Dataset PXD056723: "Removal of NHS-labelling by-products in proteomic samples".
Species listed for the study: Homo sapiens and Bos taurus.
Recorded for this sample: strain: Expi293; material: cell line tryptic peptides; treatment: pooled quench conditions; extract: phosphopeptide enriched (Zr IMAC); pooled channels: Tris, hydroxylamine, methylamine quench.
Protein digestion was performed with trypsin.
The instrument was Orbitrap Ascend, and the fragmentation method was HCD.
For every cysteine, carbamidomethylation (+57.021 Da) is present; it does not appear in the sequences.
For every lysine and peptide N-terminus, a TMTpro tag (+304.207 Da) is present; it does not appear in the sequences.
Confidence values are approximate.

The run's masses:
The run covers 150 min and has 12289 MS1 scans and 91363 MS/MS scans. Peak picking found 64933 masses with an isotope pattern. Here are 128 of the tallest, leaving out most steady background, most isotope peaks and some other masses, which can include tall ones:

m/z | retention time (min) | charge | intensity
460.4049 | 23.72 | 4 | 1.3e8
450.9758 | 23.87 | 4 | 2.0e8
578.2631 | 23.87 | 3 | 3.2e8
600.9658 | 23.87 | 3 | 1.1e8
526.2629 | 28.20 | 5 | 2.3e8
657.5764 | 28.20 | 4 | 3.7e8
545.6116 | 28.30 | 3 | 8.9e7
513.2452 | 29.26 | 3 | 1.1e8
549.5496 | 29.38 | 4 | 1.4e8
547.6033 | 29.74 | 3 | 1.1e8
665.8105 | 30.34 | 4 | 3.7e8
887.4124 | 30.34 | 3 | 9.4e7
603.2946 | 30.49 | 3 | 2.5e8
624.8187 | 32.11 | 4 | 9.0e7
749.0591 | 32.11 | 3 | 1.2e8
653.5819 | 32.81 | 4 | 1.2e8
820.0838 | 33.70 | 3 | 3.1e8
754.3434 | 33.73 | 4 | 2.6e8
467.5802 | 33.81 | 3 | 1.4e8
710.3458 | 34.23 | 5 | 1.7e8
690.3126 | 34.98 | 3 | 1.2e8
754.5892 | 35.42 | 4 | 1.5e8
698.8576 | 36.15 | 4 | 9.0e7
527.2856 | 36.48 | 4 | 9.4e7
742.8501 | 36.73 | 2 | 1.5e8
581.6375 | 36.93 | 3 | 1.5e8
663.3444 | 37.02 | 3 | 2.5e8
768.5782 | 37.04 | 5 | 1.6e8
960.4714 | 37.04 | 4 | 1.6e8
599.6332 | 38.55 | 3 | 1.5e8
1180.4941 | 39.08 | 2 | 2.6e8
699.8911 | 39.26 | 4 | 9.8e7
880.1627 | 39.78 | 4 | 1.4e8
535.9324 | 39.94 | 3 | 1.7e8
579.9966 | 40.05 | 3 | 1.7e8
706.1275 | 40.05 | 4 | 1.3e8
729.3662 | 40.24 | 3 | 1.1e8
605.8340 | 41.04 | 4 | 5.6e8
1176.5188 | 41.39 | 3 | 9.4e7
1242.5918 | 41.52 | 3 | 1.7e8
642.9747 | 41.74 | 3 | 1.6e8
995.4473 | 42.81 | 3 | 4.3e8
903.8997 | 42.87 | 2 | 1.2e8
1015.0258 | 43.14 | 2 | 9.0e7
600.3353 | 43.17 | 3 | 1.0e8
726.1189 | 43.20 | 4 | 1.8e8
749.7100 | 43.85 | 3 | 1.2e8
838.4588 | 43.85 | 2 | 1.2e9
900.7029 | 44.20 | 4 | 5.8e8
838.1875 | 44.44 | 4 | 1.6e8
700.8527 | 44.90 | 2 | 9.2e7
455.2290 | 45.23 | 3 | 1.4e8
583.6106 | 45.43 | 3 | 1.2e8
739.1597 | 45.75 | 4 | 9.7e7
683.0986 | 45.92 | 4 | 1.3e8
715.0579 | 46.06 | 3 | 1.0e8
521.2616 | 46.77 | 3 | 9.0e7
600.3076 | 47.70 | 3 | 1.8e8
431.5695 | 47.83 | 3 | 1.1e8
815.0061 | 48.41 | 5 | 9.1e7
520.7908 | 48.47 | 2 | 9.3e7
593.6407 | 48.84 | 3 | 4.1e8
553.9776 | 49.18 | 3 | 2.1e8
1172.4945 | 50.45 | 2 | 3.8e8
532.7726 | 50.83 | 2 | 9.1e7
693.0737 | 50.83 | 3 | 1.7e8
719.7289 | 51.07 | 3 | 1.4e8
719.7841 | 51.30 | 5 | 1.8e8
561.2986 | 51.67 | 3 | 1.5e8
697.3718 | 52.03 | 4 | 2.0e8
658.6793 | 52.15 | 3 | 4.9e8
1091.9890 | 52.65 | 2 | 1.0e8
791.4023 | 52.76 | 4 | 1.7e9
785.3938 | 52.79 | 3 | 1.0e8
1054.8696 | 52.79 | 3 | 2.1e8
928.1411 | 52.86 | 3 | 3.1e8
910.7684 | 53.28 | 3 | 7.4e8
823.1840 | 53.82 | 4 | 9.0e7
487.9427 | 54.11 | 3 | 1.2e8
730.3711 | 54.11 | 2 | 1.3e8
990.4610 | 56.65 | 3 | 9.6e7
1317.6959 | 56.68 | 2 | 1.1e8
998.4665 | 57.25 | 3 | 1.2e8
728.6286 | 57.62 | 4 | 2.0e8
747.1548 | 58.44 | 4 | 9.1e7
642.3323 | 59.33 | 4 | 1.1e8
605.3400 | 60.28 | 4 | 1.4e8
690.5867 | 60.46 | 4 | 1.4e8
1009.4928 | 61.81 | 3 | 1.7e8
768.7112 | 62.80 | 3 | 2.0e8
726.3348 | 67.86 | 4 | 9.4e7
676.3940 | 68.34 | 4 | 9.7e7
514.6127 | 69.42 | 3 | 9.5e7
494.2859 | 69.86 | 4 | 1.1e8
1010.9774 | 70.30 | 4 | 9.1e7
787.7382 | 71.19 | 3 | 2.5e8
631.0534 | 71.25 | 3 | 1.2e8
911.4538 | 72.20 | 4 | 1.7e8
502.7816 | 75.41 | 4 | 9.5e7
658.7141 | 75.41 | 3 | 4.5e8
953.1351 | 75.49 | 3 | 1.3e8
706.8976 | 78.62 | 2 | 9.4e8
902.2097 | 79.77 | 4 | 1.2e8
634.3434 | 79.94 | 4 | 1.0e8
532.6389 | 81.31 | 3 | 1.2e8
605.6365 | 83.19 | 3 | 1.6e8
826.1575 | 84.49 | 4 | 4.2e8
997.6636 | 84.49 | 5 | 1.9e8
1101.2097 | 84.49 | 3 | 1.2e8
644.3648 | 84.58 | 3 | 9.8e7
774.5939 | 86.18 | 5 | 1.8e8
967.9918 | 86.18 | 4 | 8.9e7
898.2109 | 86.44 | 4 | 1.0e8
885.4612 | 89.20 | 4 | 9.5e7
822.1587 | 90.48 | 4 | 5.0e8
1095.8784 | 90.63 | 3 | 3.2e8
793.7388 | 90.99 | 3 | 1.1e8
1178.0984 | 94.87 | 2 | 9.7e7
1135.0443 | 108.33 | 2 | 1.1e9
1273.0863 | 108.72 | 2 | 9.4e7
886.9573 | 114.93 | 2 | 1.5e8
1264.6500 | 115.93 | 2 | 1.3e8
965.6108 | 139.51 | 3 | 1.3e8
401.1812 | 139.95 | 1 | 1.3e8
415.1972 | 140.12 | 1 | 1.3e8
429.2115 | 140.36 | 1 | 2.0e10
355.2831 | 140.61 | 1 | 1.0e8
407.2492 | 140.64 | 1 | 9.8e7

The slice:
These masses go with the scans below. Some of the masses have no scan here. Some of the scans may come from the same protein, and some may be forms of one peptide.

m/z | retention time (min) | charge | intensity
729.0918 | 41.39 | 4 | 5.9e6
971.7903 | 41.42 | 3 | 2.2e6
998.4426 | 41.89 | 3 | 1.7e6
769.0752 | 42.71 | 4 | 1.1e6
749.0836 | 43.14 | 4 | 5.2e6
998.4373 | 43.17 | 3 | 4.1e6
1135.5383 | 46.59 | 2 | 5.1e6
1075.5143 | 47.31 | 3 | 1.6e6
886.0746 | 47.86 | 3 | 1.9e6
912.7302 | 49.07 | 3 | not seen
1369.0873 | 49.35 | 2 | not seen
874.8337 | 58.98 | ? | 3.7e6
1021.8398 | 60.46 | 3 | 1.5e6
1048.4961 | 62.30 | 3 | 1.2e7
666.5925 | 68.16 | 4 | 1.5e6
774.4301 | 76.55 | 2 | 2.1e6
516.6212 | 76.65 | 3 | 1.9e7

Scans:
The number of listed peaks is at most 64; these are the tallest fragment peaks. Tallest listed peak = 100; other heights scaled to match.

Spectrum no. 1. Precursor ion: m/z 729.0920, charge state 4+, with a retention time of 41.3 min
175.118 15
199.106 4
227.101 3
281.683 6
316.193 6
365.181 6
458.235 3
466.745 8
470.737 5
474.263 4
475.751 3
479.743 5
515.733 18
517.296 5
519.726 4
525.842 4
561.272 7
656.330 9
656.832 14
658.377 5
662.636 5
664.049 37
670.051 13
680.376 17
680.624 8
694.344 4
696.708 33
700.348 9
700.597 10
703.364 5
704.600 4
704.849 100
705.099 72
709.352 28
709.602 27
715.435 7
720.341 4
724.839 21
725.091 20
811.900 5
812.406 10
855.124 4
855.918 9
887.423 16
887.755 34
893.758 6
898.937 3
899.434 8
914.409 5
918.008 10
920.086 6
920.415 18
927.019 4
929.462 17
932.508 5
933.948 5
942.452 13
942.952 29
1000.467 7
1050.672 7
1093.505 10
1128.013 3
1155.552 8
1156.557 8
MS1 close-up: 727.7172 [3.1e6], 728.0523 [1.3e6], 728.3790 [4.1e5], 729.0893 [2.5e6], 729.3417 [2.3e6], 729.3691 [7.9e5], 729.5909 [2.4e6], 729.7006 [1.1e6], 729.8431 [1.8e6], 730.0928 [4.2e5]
Ions assigned: 175.118 [y1 +R], 474.263 [y4 +PTT], 703.364 [y7 +AAS], 929.462 [y9 +PE], 1155.552 [y11 +PE], 656.330 [y12^2 +R], 811.900 [y15^2 +PVD], 898.937 [y17^2 +SS], 942.452 [y18^2 +S], 281.683 [b2^2 +TR], 365.181 [b3^2 +S[Phospho]], 515.733 [b5^2 +WD], 316.193 [b3-H3PO4^2], 466.745 [b5-H3PO4^2], 704.600 [precursor-H3PO4^4], 724.839 [precursor-NH3^4], 694.344 [PVDRPE internal], 656.832 [y12^2 13C], 725.091 [precursor-NH3^4 13C], 942.952 [y18^2 13C], 1156.557 [y11 13C]
Rank 1: TRS[Phospho]WDSSSPVDRPEPEAASPTTR (confidence 0.90); or T[Phospho]RSWDSSSPVDRPEPEAASPTTR (confidence 0.05)
Source protein: Zinc finger C3HC-type protein 1 (ZC3HC1, Q86WB0)

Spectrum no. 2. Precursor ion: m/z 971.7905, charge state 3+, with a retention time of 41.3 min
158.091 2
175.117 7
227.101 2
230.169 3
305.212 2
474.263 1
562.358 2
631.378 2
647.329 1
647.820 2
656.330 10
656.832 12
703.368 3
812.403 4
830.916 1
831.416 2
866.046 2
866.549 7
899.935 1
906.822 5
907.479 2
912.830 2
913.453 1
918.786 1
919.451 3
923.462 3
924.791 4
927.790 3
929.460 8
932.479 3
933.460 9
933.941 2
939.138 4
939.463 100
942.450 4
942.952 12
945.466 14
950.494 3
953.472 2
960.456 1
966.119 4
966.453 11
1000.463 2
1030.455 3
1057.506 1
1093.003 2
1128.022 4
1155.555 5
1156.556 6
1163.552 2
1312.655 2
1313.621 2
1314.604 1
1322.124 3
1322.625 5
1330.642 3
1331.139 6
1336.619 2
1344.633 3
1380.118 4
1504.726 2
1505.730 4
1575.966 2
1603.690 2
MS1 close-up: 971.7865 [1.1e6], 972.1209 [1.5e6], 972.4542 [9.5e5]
The same neutral mass as scan 1, at another charge and at about the same time. Recurring here: scan 1's y1, y4, y7, y9, y11, y12^2 and y18^2.
Ions assigned: 175.117 [y1 +R], 474.263 [y4 +PTT], 703.368 [y7 +AAS], 929.460 [y9 +PE], 1155.555 [y11 +PE], 656.330 [y12^2 +R], 942.450 [y18^2], 1093.003 [y20^2 +WD], 562.358 [b2 +TR], 1030.455 [b5 +S[Phospho]WD], 158.091 [y1-NH3], 647.329 [y12-H2O^2], 647.820 [y12-NH3^2], 933.941 [y18-NH3^2], 631.378 [b3-H3PO4], 932.479 [b5-H3PO4], 1504.726 [b11-H3PO4], 830.916 [b12-H3PO4^2], 966.119 [precursor-NH3^3], 305.212 [tag ion], 656.832 [y12^2 13C], 831.416 [b12-H3PO4^2 13C], 966.453 [precursor-NH3^3 13C], 1156.556 [y11 13C]
Rank 1: TRS[Phospho]WDSSSPVDRPEPEAASPTTR (confidence 0.80)
Source protein: Zinc finger C3HC-type protein 1 (ZC3HC1, Q86WB0), if the peptide is right

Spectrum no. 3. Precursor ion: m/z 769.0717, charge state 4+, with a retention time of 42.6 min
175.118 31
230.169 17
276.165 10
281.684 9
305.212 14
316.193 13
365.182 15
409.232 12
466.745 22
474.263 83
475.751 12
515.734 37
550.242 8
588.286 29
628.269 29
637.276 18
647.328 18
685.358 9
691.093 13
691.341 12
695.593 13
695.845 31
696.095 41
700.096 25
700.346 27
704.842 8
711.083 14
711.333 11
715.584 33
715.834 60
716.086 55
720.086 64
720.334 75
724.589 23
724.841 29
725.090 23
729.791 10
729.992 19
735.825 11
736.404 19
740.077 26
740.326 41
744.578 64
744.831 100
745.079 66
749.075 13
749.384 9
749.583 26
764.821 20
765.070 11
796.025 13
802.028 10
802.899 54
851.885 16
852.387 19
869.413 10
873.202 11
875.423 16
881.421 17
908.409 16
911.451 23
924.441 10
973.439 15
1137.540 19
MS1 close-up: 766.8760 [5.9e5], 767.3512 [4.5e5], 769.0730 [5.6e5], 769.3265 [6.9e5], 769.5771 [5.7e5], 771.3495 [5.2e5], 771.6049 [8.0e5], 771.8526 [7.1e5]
Against scan 1, the neutral mass is about 159.92 Da heavier. Shared peaks include that scan's b2^2, b3^2, b5^2, y1 and y4.
Ions assigned: 175.118 [y1 +R], 276.165 [y2 +T], 474.263 [y4 +PT], 851.885 [y15^2], 281.684 [b2^2 +TR], 365.182 [b3^2 +S[Phospho]], 515.734 [b5^2 +WD], 685.358 [y7-H3PO4], 911.451 [y9-H3PO4], 1137.540 [y11-H3PO4], 647.328 [y12-H3PO4^2], 704.842 [y13-H3PO4^2], 802.899 [y15-H3PO4^2], 316.193 [b3-H3PO4^2], 409.232 [b4-H3PO4^2], 466.745 [b5-H3PO4^2], 550.242 [b6-H2O^2], 637.276 [b8-H3PO4^2], 744.578 [precursor-H3PO4^4], 764.821 [precursor-NH3^4], 305.212 [tag ion], 744.831 [precursor-H3PO4^4 13C], 745.079 [precursor-H3PO4^4 13C2], 765.070 [precursor-NH3^4 13C], 852.387 [y15^2 13C]
Rank 1: TRS[Phospho]WDSSS[Phospho]PVDRPEPEAAS[Phospho]PTTR (confidence 0.70); or TRS[Phospho]WDS[Phospho]SSPVDRPEPEAAS[Phospho]PTTR (confidence 0.15); or T[Phospho]RSWDSSS[Phospho]PVDRPEPEAAS[Phospho]PTTR (confidence 0.10)
Source protein: Zinc finger C3HC-type protein 1 (ZC3HC1, Q86WB0)

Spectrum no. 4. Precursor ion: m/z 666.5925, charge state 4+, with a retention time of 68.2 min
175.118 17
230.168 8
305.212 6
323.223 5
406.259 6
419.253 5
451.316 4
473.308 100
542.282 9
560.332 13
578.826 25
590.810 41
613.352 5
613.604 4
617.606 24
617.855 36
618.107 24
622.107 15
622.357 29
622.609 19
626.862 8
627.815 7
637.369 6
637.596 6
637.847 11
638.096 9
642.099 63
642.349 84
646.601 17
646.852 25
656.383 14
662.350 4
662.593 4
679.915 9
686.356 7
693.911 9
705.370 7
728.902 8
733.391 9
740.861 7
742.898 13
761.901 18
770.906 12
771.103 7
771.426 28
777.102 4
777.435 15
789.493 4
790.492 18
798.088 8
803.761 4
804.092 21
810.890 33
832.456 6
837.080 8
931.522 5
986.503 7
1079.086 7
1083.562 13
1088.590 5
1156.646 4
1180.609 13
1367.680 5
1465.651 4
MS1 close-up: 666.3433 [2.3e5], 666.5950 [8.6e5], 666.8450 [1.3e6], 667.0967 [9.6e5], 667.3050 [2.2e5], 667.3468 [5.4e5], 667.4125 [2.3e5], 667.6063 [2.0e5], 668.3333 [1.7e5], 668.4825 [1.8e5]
Ions assigned: 175.118 [y1 +R], 473.308 [y5^2], 705.370 [y9^2], 419.253 [b1 +N], 662.350 [b3 +WG], 733.391 [b4 +A], 832.456 [b5 +V], 931.522 [b6 +V], 627.815 [b8^2 +RS[Phospho]], 740.861 [b10^2 +PE], 656.383 [y9-H3PO4^2], 1156.646 [b8-H3PO4], 578.826 [b8-H3PO4^2], 810.890 [b12-H3PO4^2], 642.099 [precursor-H3PO4^4], 305.212 [tag ion], 642.349 [precursor-H3PO4^4 13C]
Rank 1: NWGAVVRS[Phospho]PEGT[Phospho]PQKIR (confidence 0.99)
Source protein: Zinc finger C3HC-type protein 1 (ZC3HC1, Q86WB0)

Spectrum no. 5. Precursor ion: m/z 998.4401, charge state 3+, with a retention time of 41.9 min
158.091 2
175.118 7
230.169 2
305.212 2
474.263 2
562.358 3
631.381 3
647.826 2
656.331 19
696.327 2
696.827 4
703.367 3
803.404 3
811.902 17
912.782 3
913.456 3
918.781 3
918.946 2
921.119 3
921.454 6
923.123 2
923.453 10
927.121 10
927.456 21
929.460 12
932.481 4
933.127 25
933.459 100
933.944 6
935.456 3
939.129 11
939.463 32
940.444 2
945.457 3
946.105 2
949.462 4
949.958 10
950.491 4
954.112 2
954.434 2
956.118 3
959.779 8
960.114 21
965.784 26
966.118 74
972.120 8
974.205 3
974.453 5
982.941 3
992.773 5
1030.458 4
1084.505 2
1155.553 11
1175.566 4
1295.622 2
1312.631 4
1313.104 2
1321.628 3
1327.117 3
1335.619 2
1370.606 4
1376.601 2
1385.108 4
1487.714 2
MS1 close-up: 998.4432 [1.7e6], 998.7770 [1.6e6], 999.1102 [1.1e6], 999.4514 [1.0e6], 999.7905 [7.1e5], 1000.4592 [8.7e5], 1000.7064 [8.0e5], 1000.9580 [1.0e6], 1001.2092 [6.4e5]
Against scan 1, this peptide measures about 79.96 Da heavier. Recurring here: that scan's y1, y4, y7, y9, y11, y12^2 and y15^2.
Ions assigned: 175.118 [y1 +R], 474.263 [y4 +PTT], 703.367 [y7 +AAS], 929.460 [y9 +PE], 1155.553 [y11 +PE], 656.331 [y12^2 +R], 811.902 [y15^2 +PVD], 562.358 [b2 +TR], 1030.458 [b5 +S[Phospho]WD], 158.091 [y1-NH3], 631.381 [b3-H3PO4], 932.481 [b5-H3PO4], 965.784 [precursor-H3PO4^3], 992.773 [precursor-NH3^3], 305.212 [tag ion], 966.118 [precursor-H3PO4^3 13C]
Rank 1: TRS[Phospho]WDSSS[Phospho]PVDRPEPEAASPTTR (confidence 0.60); or TRS[Phospho]WDSS[Phospho]SPVDRPEPEAASPTTR (confidence 0.10); or TRS[Phospho]WDS[Phospho]SSPVDRPEPEAASPTTR (confidence 0.10); or TRSWDS[Phospho]SS[Phospho]PVDRPEPEAASPTTR (confidence 0.05)
Source protein: Zinc finger C3HC-type protein 1 (ZC3HC1, Q86WB0)

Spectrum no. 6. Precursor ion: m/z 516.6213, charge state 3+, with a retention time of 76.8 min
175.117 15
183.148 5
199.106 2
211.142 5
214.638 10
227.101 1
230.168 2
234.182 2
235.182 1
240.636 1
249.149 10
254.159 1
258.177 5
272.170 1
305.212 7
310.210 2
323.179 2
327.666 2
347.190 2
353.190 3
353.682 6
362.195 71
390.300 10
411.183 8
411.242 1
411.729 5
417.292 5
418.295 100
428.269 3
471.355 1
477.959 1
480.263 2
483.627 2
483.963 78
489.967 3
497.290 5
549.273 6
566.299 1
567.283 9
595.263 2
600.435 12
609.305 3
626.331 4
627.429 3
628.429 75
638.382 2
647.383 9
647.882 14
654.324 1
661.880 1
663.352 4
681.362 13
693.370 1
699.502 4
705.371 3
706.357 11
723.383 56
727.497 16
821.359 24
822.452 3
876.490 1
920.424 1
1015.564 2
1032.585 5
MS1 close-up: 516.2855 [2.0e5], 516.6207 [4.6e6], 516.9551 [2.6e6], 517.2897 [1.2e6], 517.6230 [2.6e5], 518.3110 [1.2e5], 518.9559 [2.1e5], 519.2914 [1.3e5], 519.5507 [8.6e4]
Ions assigned: 175.117 [y1 +R], 428.269 [y3 +PR], 214.638 [y3^2], 595.263 [y4 +S[Phospho]], 821.359 [y6 +PE], 411.183 [y6^2], 920.424 [y7 +V], 418.295 [b1 +L], 628.429 [b3 +PL], 727.497 [b4 +V], 411.242 [y3-NH3], 497.290 [y4-H3PO4], 249.149 [y4-H3PO4^2], 626.331 [y5-H3PO4], 723.383 [y6-H3PO4], 362.195 [y6-H3PO4^2], 822.452 [y7-H3PO4], 411.729 [y7-H3PO4^2], 1032.585 [y9-H3PO4], 638.382 [b9-H3PO4^2], 390.300 [a1], 600.435 [a3], 699.502 [a4], 483.963 [precursor-H3PO4^3], 183.148 [PL-CO internal], 199.106 [PE-CO internal], 211.142 [PL internal], 227.101 [PE internal], 254.159 [PR internal], 310.210 [PLV internal], 305.212 [tag ion]
Rank 1: LPLVPES[Phospho]PRR (confidence 0.99)
Source protein: Zinc finger C3HC-type protein 1 (ZC3HC1, Q86WB0)

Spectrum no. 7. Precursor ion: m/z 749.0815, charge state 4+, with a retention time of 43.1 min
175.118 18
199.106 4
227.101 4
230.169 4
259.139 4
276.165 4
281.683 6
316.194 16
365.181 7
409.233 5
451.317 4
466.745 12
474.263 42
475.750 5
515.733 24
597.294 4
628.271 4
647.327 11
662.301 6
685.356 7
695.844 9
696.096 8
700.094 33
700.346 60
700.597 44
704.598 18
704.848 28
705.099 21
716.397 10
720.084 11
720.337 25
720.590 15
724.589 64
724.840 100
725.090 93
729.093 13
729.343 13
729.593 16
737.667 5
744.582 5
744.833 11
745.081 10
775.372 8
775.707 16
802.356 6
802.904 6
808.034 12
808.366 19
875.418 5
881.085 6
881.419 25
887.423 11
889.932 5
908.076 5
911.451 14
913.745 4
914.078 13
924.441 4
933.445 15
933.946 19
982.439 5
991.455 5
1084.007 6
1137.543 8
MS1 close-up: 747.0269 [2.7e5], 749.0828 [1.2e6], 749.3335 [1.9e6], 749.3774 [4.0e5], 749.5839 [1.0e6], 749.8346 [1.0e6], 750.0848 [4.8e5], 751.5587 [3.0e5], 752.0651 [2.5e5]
Compared with scan 1, the neutral mass is about 79.96 Da heavier. Shared peaks include that scan's b2^2, b3^2, b5^2, y1 and y4. Moved by the same mass, divided by the ion's charge: that scan's y18^2 to 982.439.
Ions assigned: 175.118 [y1 +R], 276.165 [y2 +T], 474.263 [y4 +PT], 982.439 [y18^2], 281.683 [b2^2 +TR], 365.181 [b3^2 +S[Phospho]], 515.733 [b5^2 +WD], 662.301 [b14^3], 737.667 [b16^3 +PE], 259.139 [y2-NH3], 685.356 [y7-H3PO4], 911.451 [y9-H3PO4], 1137.543 [y11-H3PO4], 647.327 [y12-H3PO4^2], 802.904 [y15-H3PO4^2], 889.932 [y17-H3PO4^2], 933.445 [y18-H3PO4^2], 1084.007 [y20-H3PO4^2], 316.194 [b3-H3PO4^2], 409.233 [b4-H3PO4^2], 466.745 [b5-H3PO4^2], 597.294 [b8-H3PO4^2], 724.589 [precursor-H3PO4^4], 744.582 [precursor-H2O^4], 744.833 [precursor-NH3^4], 724.840 [precursor-H3PO4^4 13C], 725.090 [precursor-H3PO4^4 13C2], 745.081 [precursor-NH3^4 13C], 933.946 [y18-H3PO4^2 13C]
Rank 1: TRS[Phospho]WDSSSPVDRPEPEAAS[Phospho]PTTR (confidence 0.90); or T[Phospho]RSWDSSSPVDRPEPEAAS[Phospho]PTTR (confidence 0.05)
Source protein: Zinc finger C3HC-type protein 1 (ZC3HC1, Q86WB0)

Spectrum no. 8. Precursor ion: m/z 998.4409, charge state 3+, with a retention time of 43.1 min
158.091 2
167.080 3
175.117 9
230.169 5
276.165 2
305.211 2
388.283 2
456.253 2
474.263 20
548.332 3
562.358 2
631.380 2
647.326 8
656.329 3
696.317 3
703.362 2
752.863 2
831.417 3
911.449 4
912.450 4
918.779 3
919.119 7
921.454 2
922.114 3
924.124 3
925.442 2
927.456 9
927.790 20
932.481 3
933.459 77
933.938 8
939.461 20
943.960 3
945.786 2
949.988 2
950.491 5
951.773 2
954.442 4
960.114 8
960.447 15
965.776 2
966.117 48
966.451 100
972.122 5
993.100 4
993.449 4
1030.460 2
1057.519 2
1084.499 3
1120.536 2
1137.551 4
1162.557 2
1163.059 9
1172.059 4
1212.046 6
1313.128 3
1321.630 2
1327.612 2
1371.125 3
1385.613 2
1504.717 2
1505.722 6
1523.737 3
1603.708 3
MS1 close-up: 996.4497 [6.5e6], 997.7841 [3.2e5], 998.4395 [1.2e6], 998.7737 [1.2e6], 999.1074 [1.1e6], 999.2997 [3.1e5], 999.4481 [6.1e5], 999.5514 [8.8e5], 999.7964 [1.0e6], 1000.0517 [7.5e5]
Ions assigned: 175.117 [y1 +R], 276.165 [y2 +T], 474.263 [y4 +PT], 696.317 [y12^2], 562.358 [b2 +TR], 1030.460 [b5 +S[Phospho]WD], 158.091 [y1-NH3], 456.253 [y4-H2O], 911.449 [y9-H3PO4], 1137.551 [y11-H3PO4], 647.326 [y12-H3PO4^2], 631.380 [b3-H3PO4], 932.481 [b5-H3PO4], 1504.717 [b11-H3PO4], 752.863 [b11-H3PO4^2], 943.960 [b14-H3PO4^2], 965.776 [precursor-H3PO4^3], 305.211 [tag ion]
Rank 1: TRS[Phospho]WDSSSPVDRPEPEAAS[Phospho]PTTR (confidence 0.40); or TRSWDSSS[Phospho]PVDRPEPEAAS[Phospho]PTTR (confidence 0.20); or TRSWDS[Phospho]SSPVDRPEPEAAS[Phospho]PTTR (confidence 0.15); or TRSWDSS[Phospho]SPVDRPEPEAAS[Phospho]PTTR (confidence 0.10)
Source protein: Zinc finger C3HC-type protein 1 (ZC3HC1, Q86WB0)

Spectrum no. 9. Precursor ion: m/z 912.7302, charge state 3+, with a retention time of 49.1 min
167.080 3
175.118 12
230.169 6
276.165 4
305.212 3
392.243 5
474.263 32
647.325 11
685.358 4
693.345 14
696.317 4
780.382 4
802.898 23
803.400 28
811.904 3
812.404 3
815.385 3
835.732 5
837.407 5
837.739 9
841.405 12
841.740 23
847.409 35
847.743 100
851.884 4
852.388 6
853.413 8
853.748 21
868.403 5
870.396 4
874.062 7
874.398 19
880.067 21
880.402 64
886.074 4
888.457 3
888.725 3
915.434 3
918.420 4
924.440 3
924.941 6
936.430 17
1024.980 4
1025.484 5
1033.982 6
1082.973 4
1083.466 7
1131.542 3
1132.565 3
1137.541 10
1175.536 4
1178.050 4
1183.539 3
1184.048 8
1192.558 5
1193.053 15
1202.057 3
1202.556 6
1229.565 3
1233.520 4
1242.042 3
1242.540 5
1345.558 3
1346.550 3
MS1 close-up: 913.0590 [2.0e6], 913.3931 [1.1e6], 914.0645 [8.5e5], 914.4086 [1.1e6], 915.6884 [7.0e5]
Relative to scan 7, the neutral mass is about 257.13 Da lighter. Recurring here: scan 7's y1, y2 and y4.
Ions assigned: 175.118 [y1 +R], 276.165 [y2 +T], 474.263 [y4 +PT], 696.317 [y12^2], 851.884 [y15^2 +PVD], 392.243 [b1 +S], 693.345 [b3 +WD], 780.382 [b4 +S], 1345.558 [b9], 685.358 [y7-H3PO4], 1137.541 [y11-H3PO4], 647.325 [y12-H3PO4^2], 802.898 [y15-H3PO4^2], 936.430 [b6-H3PO4], 1132.565 [b8-H3PO4], 815.385 [b12-H3PO4^2], 1082.973 [b17-H3PO4^2], 880.067 [precursor-H3PO4^3], 305.212 [tag ion], 803.400 [y15-H3PO4^2 13C], 852.388 [y15^2 13C], 1083.466 [b17-H3PO4^2 13C], 1346.550 [b9 13C]
Rank 1: SWDSSS[Phospho]PVDRPEPEAAS[Phospho]PTTR (confidence 0.85); or SWDSS[Phospho]SPVDRPEPEAAS[Phospho]PTTR (confidence 0.10)
Source protein: Zinc finger C3HC-type protein 1 (ZC3HC1, Q86WB0)

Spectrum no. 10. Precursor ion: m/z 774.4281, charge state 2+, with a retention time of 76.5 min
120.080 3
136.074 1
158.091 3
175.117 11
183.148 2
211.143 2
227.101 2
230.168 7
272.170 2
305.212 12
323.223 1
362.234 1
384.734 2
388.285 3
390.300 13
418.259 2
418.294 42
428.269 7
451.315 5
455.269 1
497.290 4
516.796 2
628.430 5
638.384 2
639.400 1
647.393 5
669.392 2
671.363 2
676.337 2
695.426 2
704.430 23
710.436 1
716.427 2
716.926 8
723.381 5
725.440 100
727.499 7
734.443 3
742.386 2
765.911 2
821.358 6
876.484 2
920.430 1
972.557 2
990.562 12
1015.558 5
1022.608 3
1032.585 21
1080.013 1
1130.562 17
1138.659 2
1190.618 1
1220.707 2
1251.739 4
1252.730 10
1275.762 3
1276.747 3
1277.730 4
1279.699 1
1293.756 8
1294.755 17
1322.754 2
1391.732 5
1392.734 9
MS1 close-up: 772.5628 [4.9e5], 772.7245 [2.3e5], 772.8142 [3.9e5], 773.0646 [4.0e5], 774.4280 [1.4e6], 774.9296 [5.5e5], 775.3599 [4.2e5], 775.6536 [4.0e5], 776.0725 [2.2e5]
Same neutral mass as scan 6, in a different charge state and at about the same time. The peaks in common include scan 6's b1, b3, b4, y1, y3, y6 and y7.
Ions assigned: 175.117 [y1 +R], 428.269 [y3 +PR], 821.358 [y6 +PES[Phospho]], 920.430 [y7 +V], 1130.562 [y9 +PL], 418.294 [b1 +L], 628.430 [b3 +PL], 727.499 [b4 +V], 158.091 [y1-NH3], 497.290 [y4-H3PO4], 723.381 [y6-H3PO4], 1032.585 [y9-H3PO4], 516.796 [y9-H3PO4^2], 1022.608 [b7-H3PO4], 1275.762 [b9-H3PO4], 638.384 [b9-H3PO4^2], 390.300 [a1], 725.440 [precursor-H3PO4^2], 765.911 [precursor-NH3^2], 183.148 [PL-CO internal], 211.143 [PL internal], 227.101 [PE internal], 305.212 [tag ion]
Rank 1: LPLVPES[Phospho]PRR (confidence 0.99)
Source protein: Zinc finger C3HC-type protein 1 (ZC3HC1, Q86WB0)

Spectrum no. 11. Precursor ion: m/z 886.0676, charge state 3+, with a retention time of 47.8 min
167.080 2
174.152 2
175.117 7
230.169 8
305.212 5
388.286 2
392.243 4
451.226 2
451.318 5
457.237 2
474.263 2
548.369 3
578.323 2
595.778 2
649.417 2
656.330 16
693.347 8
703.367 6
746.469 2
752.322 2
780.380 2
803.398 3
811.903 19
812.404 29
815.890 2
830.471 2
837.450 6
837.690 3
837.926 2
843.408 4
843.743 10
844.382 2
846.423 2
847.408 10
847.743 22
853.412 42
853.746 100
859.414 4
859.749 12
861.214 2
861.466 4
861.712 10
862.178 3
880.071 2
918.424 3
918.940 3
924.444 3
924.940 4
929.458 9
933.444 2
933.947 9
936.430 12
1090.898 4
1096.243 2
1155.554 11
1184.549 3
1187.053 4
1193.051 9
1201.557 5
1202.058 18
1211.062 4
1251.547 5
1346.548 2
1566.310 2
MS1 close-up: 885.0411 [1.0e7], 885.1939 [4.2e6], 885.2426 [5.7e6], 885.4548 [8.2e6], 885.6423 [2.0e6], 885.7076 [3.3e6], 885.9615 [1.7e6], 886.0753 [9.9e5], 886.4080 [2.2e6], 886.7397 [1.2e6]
Compared with scan 9, the neutral mass is about 79.99 Da lighter. The peaks in common include scan 9's b1, b3, b4, y1 and y4. Moved by the same mass, divided by the ion's charge: scan 9's y12^2 to 656.330, y15^2 to 811.903.
Ions assigned: 175.117 [y1 +R], 474.263 [y4 +PTT], 703.367 [y7 +AAS], 929.458 [y9 +PE], 1155.554 [y11 +PE], 656.330 [y12^2 +R], 811.903 [y15^2 +PVD], 392.243 [b1 +S], 578.323 [b2 +W], 693.347 [b3 +D], 780.380 [b4 +S], 457.237 [y4-NH3], 803.398 [y15-NH3^2], 933.444 [y18-H3PO4^2], 936.430 [b6-H3PO4], 853.412 [precursor-H3PO4^3], 880.071 [precursor-H2O^3], 305.212 [tag ion], 812.404 [y15^2 13C], 853.746 [precursor-H3PO4^3 13C]
Rank 1: SWDSSS[Phospho]PVDRPEPEAASPTTR (confidence 0.90); or SWDSS[Phospho]SPVDRPEPEAASPTTR (confidence 0.05)
Source protein: Zinc finger C3HC-type protein 1 (ZC3HC1, Q86WB0)

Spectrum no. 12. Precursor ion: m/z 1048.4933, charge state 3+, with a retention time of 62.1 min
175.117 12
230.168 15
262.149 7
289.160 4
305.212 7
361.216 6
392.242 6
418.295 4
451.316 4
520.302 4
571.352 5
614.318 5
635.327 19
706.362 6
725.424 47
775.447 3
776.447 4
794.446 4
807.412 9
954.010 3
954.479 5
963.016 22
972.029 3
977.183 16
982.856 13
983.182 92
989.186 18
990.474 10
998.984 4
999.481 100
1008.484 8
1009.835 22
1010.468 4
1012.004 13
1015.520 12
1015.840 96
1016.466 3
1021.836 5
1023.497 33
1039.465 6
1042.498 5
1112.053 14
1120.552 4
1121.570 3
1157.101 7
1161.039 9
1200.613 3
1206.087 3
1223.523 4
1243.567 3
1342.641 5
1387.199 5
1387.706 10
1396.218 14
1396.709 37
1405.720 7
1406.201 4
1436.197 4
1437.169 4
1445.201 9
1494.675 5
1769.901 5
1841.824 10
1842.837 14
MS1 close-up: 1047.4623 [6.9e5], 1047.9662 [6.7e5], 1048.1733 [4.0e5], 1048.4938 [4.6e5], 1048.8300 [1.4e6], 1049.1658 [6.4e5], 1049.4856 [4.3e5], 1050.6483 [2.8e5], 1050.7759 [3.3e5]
Ions assigned: 175.117 [y1 +R], 262.149 [y2 +S], 361.216 [y3 +V], 571.352 [y5 +PI], 725.424 [y7 +PG], 1012.004 [y16^2], 392.242 [b1 +S], 520.302 [b2 +Q], 635.327 [b3 +D], 706.362 [b4 +A], 807.412 [b5 +T], 954.479 [b6 +F], 794.446 [y8-H3PO4], 963.016 [y16-H3PO4^2], 1206.087 [y20-H3PO4^2], 1023.497 [b7-H3PO4], 1120.552 [b8-H3PO4], 1161.039 [b16-H3PO4^2], 1436.197 [b22-H3PO4^2], 1015.840 [precursor-H3PO4^3], 1042.498 [precursor-H2O^3], 305.212 [tag ion]
Rank 1: SQDATFS[Phospho]PGSEQAEKS[Phospho]PGPIVSR (confidence 0.95)
Source protein: Zinc finger C3HC-type protein 1 (ZC3HC1, Q86WB0)

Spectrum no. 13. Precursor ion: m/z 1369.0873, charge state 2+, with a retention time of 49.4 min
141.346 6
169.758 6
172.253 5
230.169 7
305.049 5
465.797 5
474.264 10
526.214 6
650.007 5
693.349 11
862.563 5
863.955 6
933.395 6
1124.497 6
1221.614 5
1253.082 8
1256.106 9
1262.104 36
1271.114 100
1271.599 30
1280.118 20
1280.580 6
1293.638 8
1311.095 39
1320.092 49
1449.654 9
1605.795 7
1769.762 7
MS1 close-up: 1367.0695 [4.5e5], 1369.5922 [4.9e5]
Ions assigned: 474.264 [y4], 693.349 [b3 +SWD], 1293.638 [y12-H3PO4]
Rank 1: SWDSSS[Phospho]PVDRPEPEAAS[Phospho]PTTR selected as M+1 (confidence 0.25); or SWDS[Phospho]SSPVDRPEPEAAS[Phospho]PTTR selected as M+1 (confidence 0.10); or SWDSS[Phospho]SPVDRPEPEAAS[Phospho]PTTR selected as M+1 (confidence 0.05); or SWDS[Phospho]SS[Phospho]PVDRPEPEAASPTTR selected as M+1 (confidence 0.05)
Source protein: Zinc finger C3HC-type protein 1 (ZC3HC1, Q86WB0), if the peptide is right

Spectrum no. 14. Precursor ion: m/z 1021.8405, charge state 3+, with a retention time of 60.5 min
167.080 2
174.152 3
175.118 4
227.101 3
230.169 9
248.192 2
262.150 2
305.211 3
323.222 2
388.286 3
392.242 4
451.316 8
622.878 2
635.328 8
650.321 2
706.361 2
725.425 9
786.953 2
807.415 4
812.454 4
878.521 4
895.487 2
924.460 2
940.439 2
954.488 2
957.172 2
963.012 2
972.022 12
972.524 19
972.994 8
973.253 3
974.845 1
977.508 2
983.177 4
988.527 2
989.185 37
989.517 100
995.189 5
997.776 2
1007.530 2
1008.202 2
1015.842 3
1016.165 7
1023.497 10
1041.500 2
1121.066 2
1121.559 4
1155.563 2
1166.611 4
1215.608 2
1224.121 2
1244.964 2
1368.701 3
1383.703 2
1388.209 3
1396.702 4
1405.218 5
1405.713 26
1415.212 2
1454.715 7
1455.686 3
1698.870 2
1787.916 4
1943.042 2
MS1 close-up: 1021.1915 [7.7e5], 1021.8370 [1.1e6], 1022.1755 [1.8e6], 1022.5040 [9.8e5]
Compared with scan 12, the neutral mass is about 79.96 Da lighter. Shared peaks include that scan's b1, b3, b4, b5, b6, y1, y2 and y7. Shifted by that mass, divided by the ion's charge: scan 12's y16^2 to 972.022.
Ions assigned: 175.118 [y1 +R], 262.150 [y2 +S], 725.425 [y7], 812.454 [y8 +S], 622.878 [y9^2 +K], 786.953 [y12^2 +QAE], 1943.042 [y16], 972.022 [y16^2], 392.242 [b1 +S], 635.328 [b3 +QD], 706.361 [b4 +A], 807.415 [b5 +T], 954.488 [b6 +F], 963.012 [y16-H2O^2], 1023.497 [b7-H3PO4], 1121.066 [b16-H3PO4^2], 989.185 [precursor-H3PO4^3], 1015.842 [precursor-H2O^3], 1016.165 [precursor-NH3^3], 305.211 [tag ion], 972.524 [y16^2 13C], 989.517 [precursor-H3PO4^3 13C], 1121.559 [b16-H3PO4^2 13C]
Rank 1: SQDATFS[Phospho]PGSEQAEKSPGPIVSR (confidence 0.95)
Source protein: Zinc finger C3HC-type protein 1 (ZC3HC1, Q86WB0)

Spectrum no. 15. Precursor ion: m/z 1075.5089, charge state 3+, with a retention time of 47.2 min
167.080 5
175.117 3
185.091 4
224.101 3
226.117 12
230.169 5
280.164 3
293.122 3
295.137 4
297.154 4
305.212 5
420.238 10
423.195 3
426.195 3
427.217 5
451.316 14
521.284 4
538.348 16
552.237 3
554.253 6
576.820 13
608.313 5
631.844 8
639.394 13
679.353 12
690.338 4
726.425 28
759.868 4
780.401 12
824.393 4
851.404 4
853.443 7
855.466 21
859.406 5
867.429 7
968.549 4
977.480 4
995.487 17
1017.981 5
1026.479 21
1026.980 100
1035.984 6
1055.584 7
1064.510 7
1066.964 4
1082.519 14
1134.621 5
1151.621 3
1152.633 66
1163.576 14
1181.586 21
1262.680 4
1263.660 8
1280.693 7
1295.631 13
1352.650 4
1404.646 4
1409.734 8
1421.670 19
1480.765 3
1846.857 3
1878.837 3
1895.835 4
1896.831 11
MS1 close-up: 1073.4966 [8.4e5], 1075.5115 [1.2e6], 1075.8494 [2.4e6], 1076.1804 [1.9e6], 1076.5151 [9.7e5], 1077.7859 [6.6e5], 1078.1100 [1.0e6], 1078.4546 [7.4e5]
Ions assigned: 451.316 [y1 +K], 538.348 [y2 +S], 639.394 [y3 +T], 726.425 [y4 +S], 855.466 [y5 +E], 968.549 [y6 +L], 1055.584 [y7 +S], 1152.633 [y8 +P], 576.820 [y8^2], 1280.693 [y9 +Q], 1409.734 [y10 +E], 1480.765 [y11 +A], 853.443 [y13^2 +PQ], 420.238 [b1 +D], 521.284 [b2 +T], 608.313 [b3 +S], 679.353 [b4 +A], 780.401 [b5 +T], 867.429 [b6 +S], 995.487 [b7 +Q], 1082.519 [b8 +S], 1181.586 [b9 +V], 1295.631 [b10 +N], 1352.650 [b11 +G], 1134.621 [y8-H2O], 1262.680 [y9-H2O], 1263.660 [y9-NH3], 631.844 [y9-H2O^2], 977.480 [b7-H2O], 1064.510 [b8-H2O], 1163.576 [b9-H2O], 1421.670 [b12-H3PO4], 1846.857 [b16-H3PO4], 167.080 [PS-H2O internal], 185.091 [PS internal], 226.117 [PQ internal], 297.154 [PQA internal], 426.195 [PQAE internal], 427.217 [PSLE internal], 554.253 [PQAEQ internal], 305.212 [tag ion]
Rank 1: DTSATSQSVNGS[Phospho]PQAEQPSLESTSK (confidence 0.99)
Source protein: Zinc finger C3HC-type protein 1 (ZC3HC1, Q86WB0)

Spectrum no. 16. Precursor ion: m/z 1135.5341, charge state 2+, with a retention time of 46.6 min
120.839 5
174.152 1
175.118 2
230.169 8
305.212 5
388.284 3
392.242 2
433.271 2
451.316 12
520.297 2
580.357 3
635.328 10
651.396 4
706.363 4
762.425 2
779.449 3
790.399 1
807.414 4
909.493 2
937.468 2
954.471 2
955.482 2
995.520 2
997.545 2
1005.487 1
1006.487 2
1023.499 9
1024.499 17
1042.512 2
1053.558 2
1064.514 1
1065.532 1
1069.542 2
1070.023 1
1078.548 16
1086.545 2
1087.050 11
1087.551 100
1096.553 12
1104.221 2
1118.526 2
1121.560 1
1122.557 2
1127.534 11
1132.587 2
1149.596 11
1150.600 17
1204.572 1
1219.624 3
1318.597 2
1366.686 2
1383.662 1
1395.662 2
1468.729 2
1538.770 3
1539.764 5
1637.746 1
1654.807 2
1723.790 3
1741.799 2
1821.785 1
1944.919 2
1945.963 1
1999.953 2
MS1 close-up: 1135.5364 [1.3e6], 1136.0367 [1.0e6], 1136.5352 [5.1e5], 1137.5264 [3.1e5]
Compared with scan 14, the neutral mass is about 793.45 Da lighter. Shared peaks include scan 14's b1, b3, b4, b5 and b6. Shifted by that mass: that scan's y16 to 1149.596 (y8 here).
Ions assigned: 451.316 [y1 +K], 580.357 [y2 +E], 651.396 [y3 +A], 779.449 [y4 +Q], 995.520 [y6 +SE], 1149.596 [y8 +PG], 392.242 [b1 +S], 520.297 [b2 +Q], 635.328 [b3 +D], 706.363 [b4 +A], 807.414 [b5 +T], 954.471 [b6 +F], 762.425 [y4-NH3], 1132.587 [y8-NH3], 1023.499 [b7-H3PO4], 1086.545 [precursor-H3PO4^2], 305.212 [tag ion]
Rank 1: SQDATFS[Phospho]PGSEQAEK (confidence 0.99)
Source protein: Zinc finger C3HC-type protein 1 (ZC3HC1, Q86WB0)

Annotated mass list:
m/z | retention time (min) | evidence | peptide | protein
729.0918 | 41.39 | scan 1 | TRS[Phospho]WDSSSPVDRPEPEAASPTTR (site uncertain) | ZC3HC1
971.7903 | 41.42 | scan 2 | TRS[Phospho]WDSSSPVDRPEPEAASPTTR (uncertain) | ZC3HC1, if the peptide is right
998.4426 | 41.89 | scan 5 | TRS[Phospho]WDSSS[Phospho]PVDRPEPEAASPTTR (site uncertain) | ZC3HC1
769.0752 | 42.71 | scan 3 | TRS[Phospho]WDSSS[Phospho]PVDRPEPEAAS[Phospho]PTTR (site uncertain) | ZC3HC1
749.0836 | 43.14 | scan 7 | TRS[Phospho]WDSSSPVDRPEPEAAS[Phospho]PTTR (site uncertain) | ZC3HC1
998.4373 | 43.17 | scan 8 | TRS[Phospho]WDSSSPVDRPEPEAAS[Phospho]PTTR (site uncertain) | ZC3HC1
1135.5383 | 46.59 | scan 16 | SQDATFS[Phospho]PGSEQAEK | ZC3HC1
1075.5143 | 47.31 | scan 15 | DTSATSQSVNGS[Phospho]PQAEQPSLESTSK | ZC3HC1
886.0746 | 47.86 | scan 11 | SWDSSS[Phospho]PVDRPEPEAASPTTR (site uncertain) | ZC3HC1
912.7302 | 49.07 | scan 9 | SWDSSS[Phospho]PVDRPEPEAAS[Phospho]PTTR (site uncertain) | ZC3HC1
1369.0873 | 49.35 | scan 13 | SWDSSS[Phospho]PVDRPEPEAAS[Phospho]PTTR selected as M+1 (only a guess) | ZC3HC1, if the peptide is right
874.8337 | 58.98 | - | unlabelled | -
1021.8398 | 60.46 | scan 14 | SQDATFS[Phospho]PGSEQAEKSPGPIVSR | ZC3HC1
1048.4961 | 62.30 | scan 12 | SQDATFS[Phospho]PGSEQAEKS[Phospho]PGPIVSR | ZC3HC1
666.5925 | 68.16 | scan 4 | NWGAVVRS[Phospho]PEGT[Phospho]PQKIR | ZC3HC1
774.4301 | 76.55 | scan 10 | LPLVPES[Phospho]PRR | ZC3HC1
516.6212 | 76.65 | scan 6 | LPLVPES[Phospho]PRR | ZC3HC1

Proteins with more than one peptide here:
- Scans 1, 3, 4, 5, 6, 7, 8, 9, 10, 11, 12, 14, 15 and 16: 7 peptides of Zinc finger C3HC-type protein 1 (ZC3HC1, Q86WB0). These scans cover residues 17-33, 51-75, 315-324 and 329-374 of its 502 residues. Scans 2 and 13 may belong here too.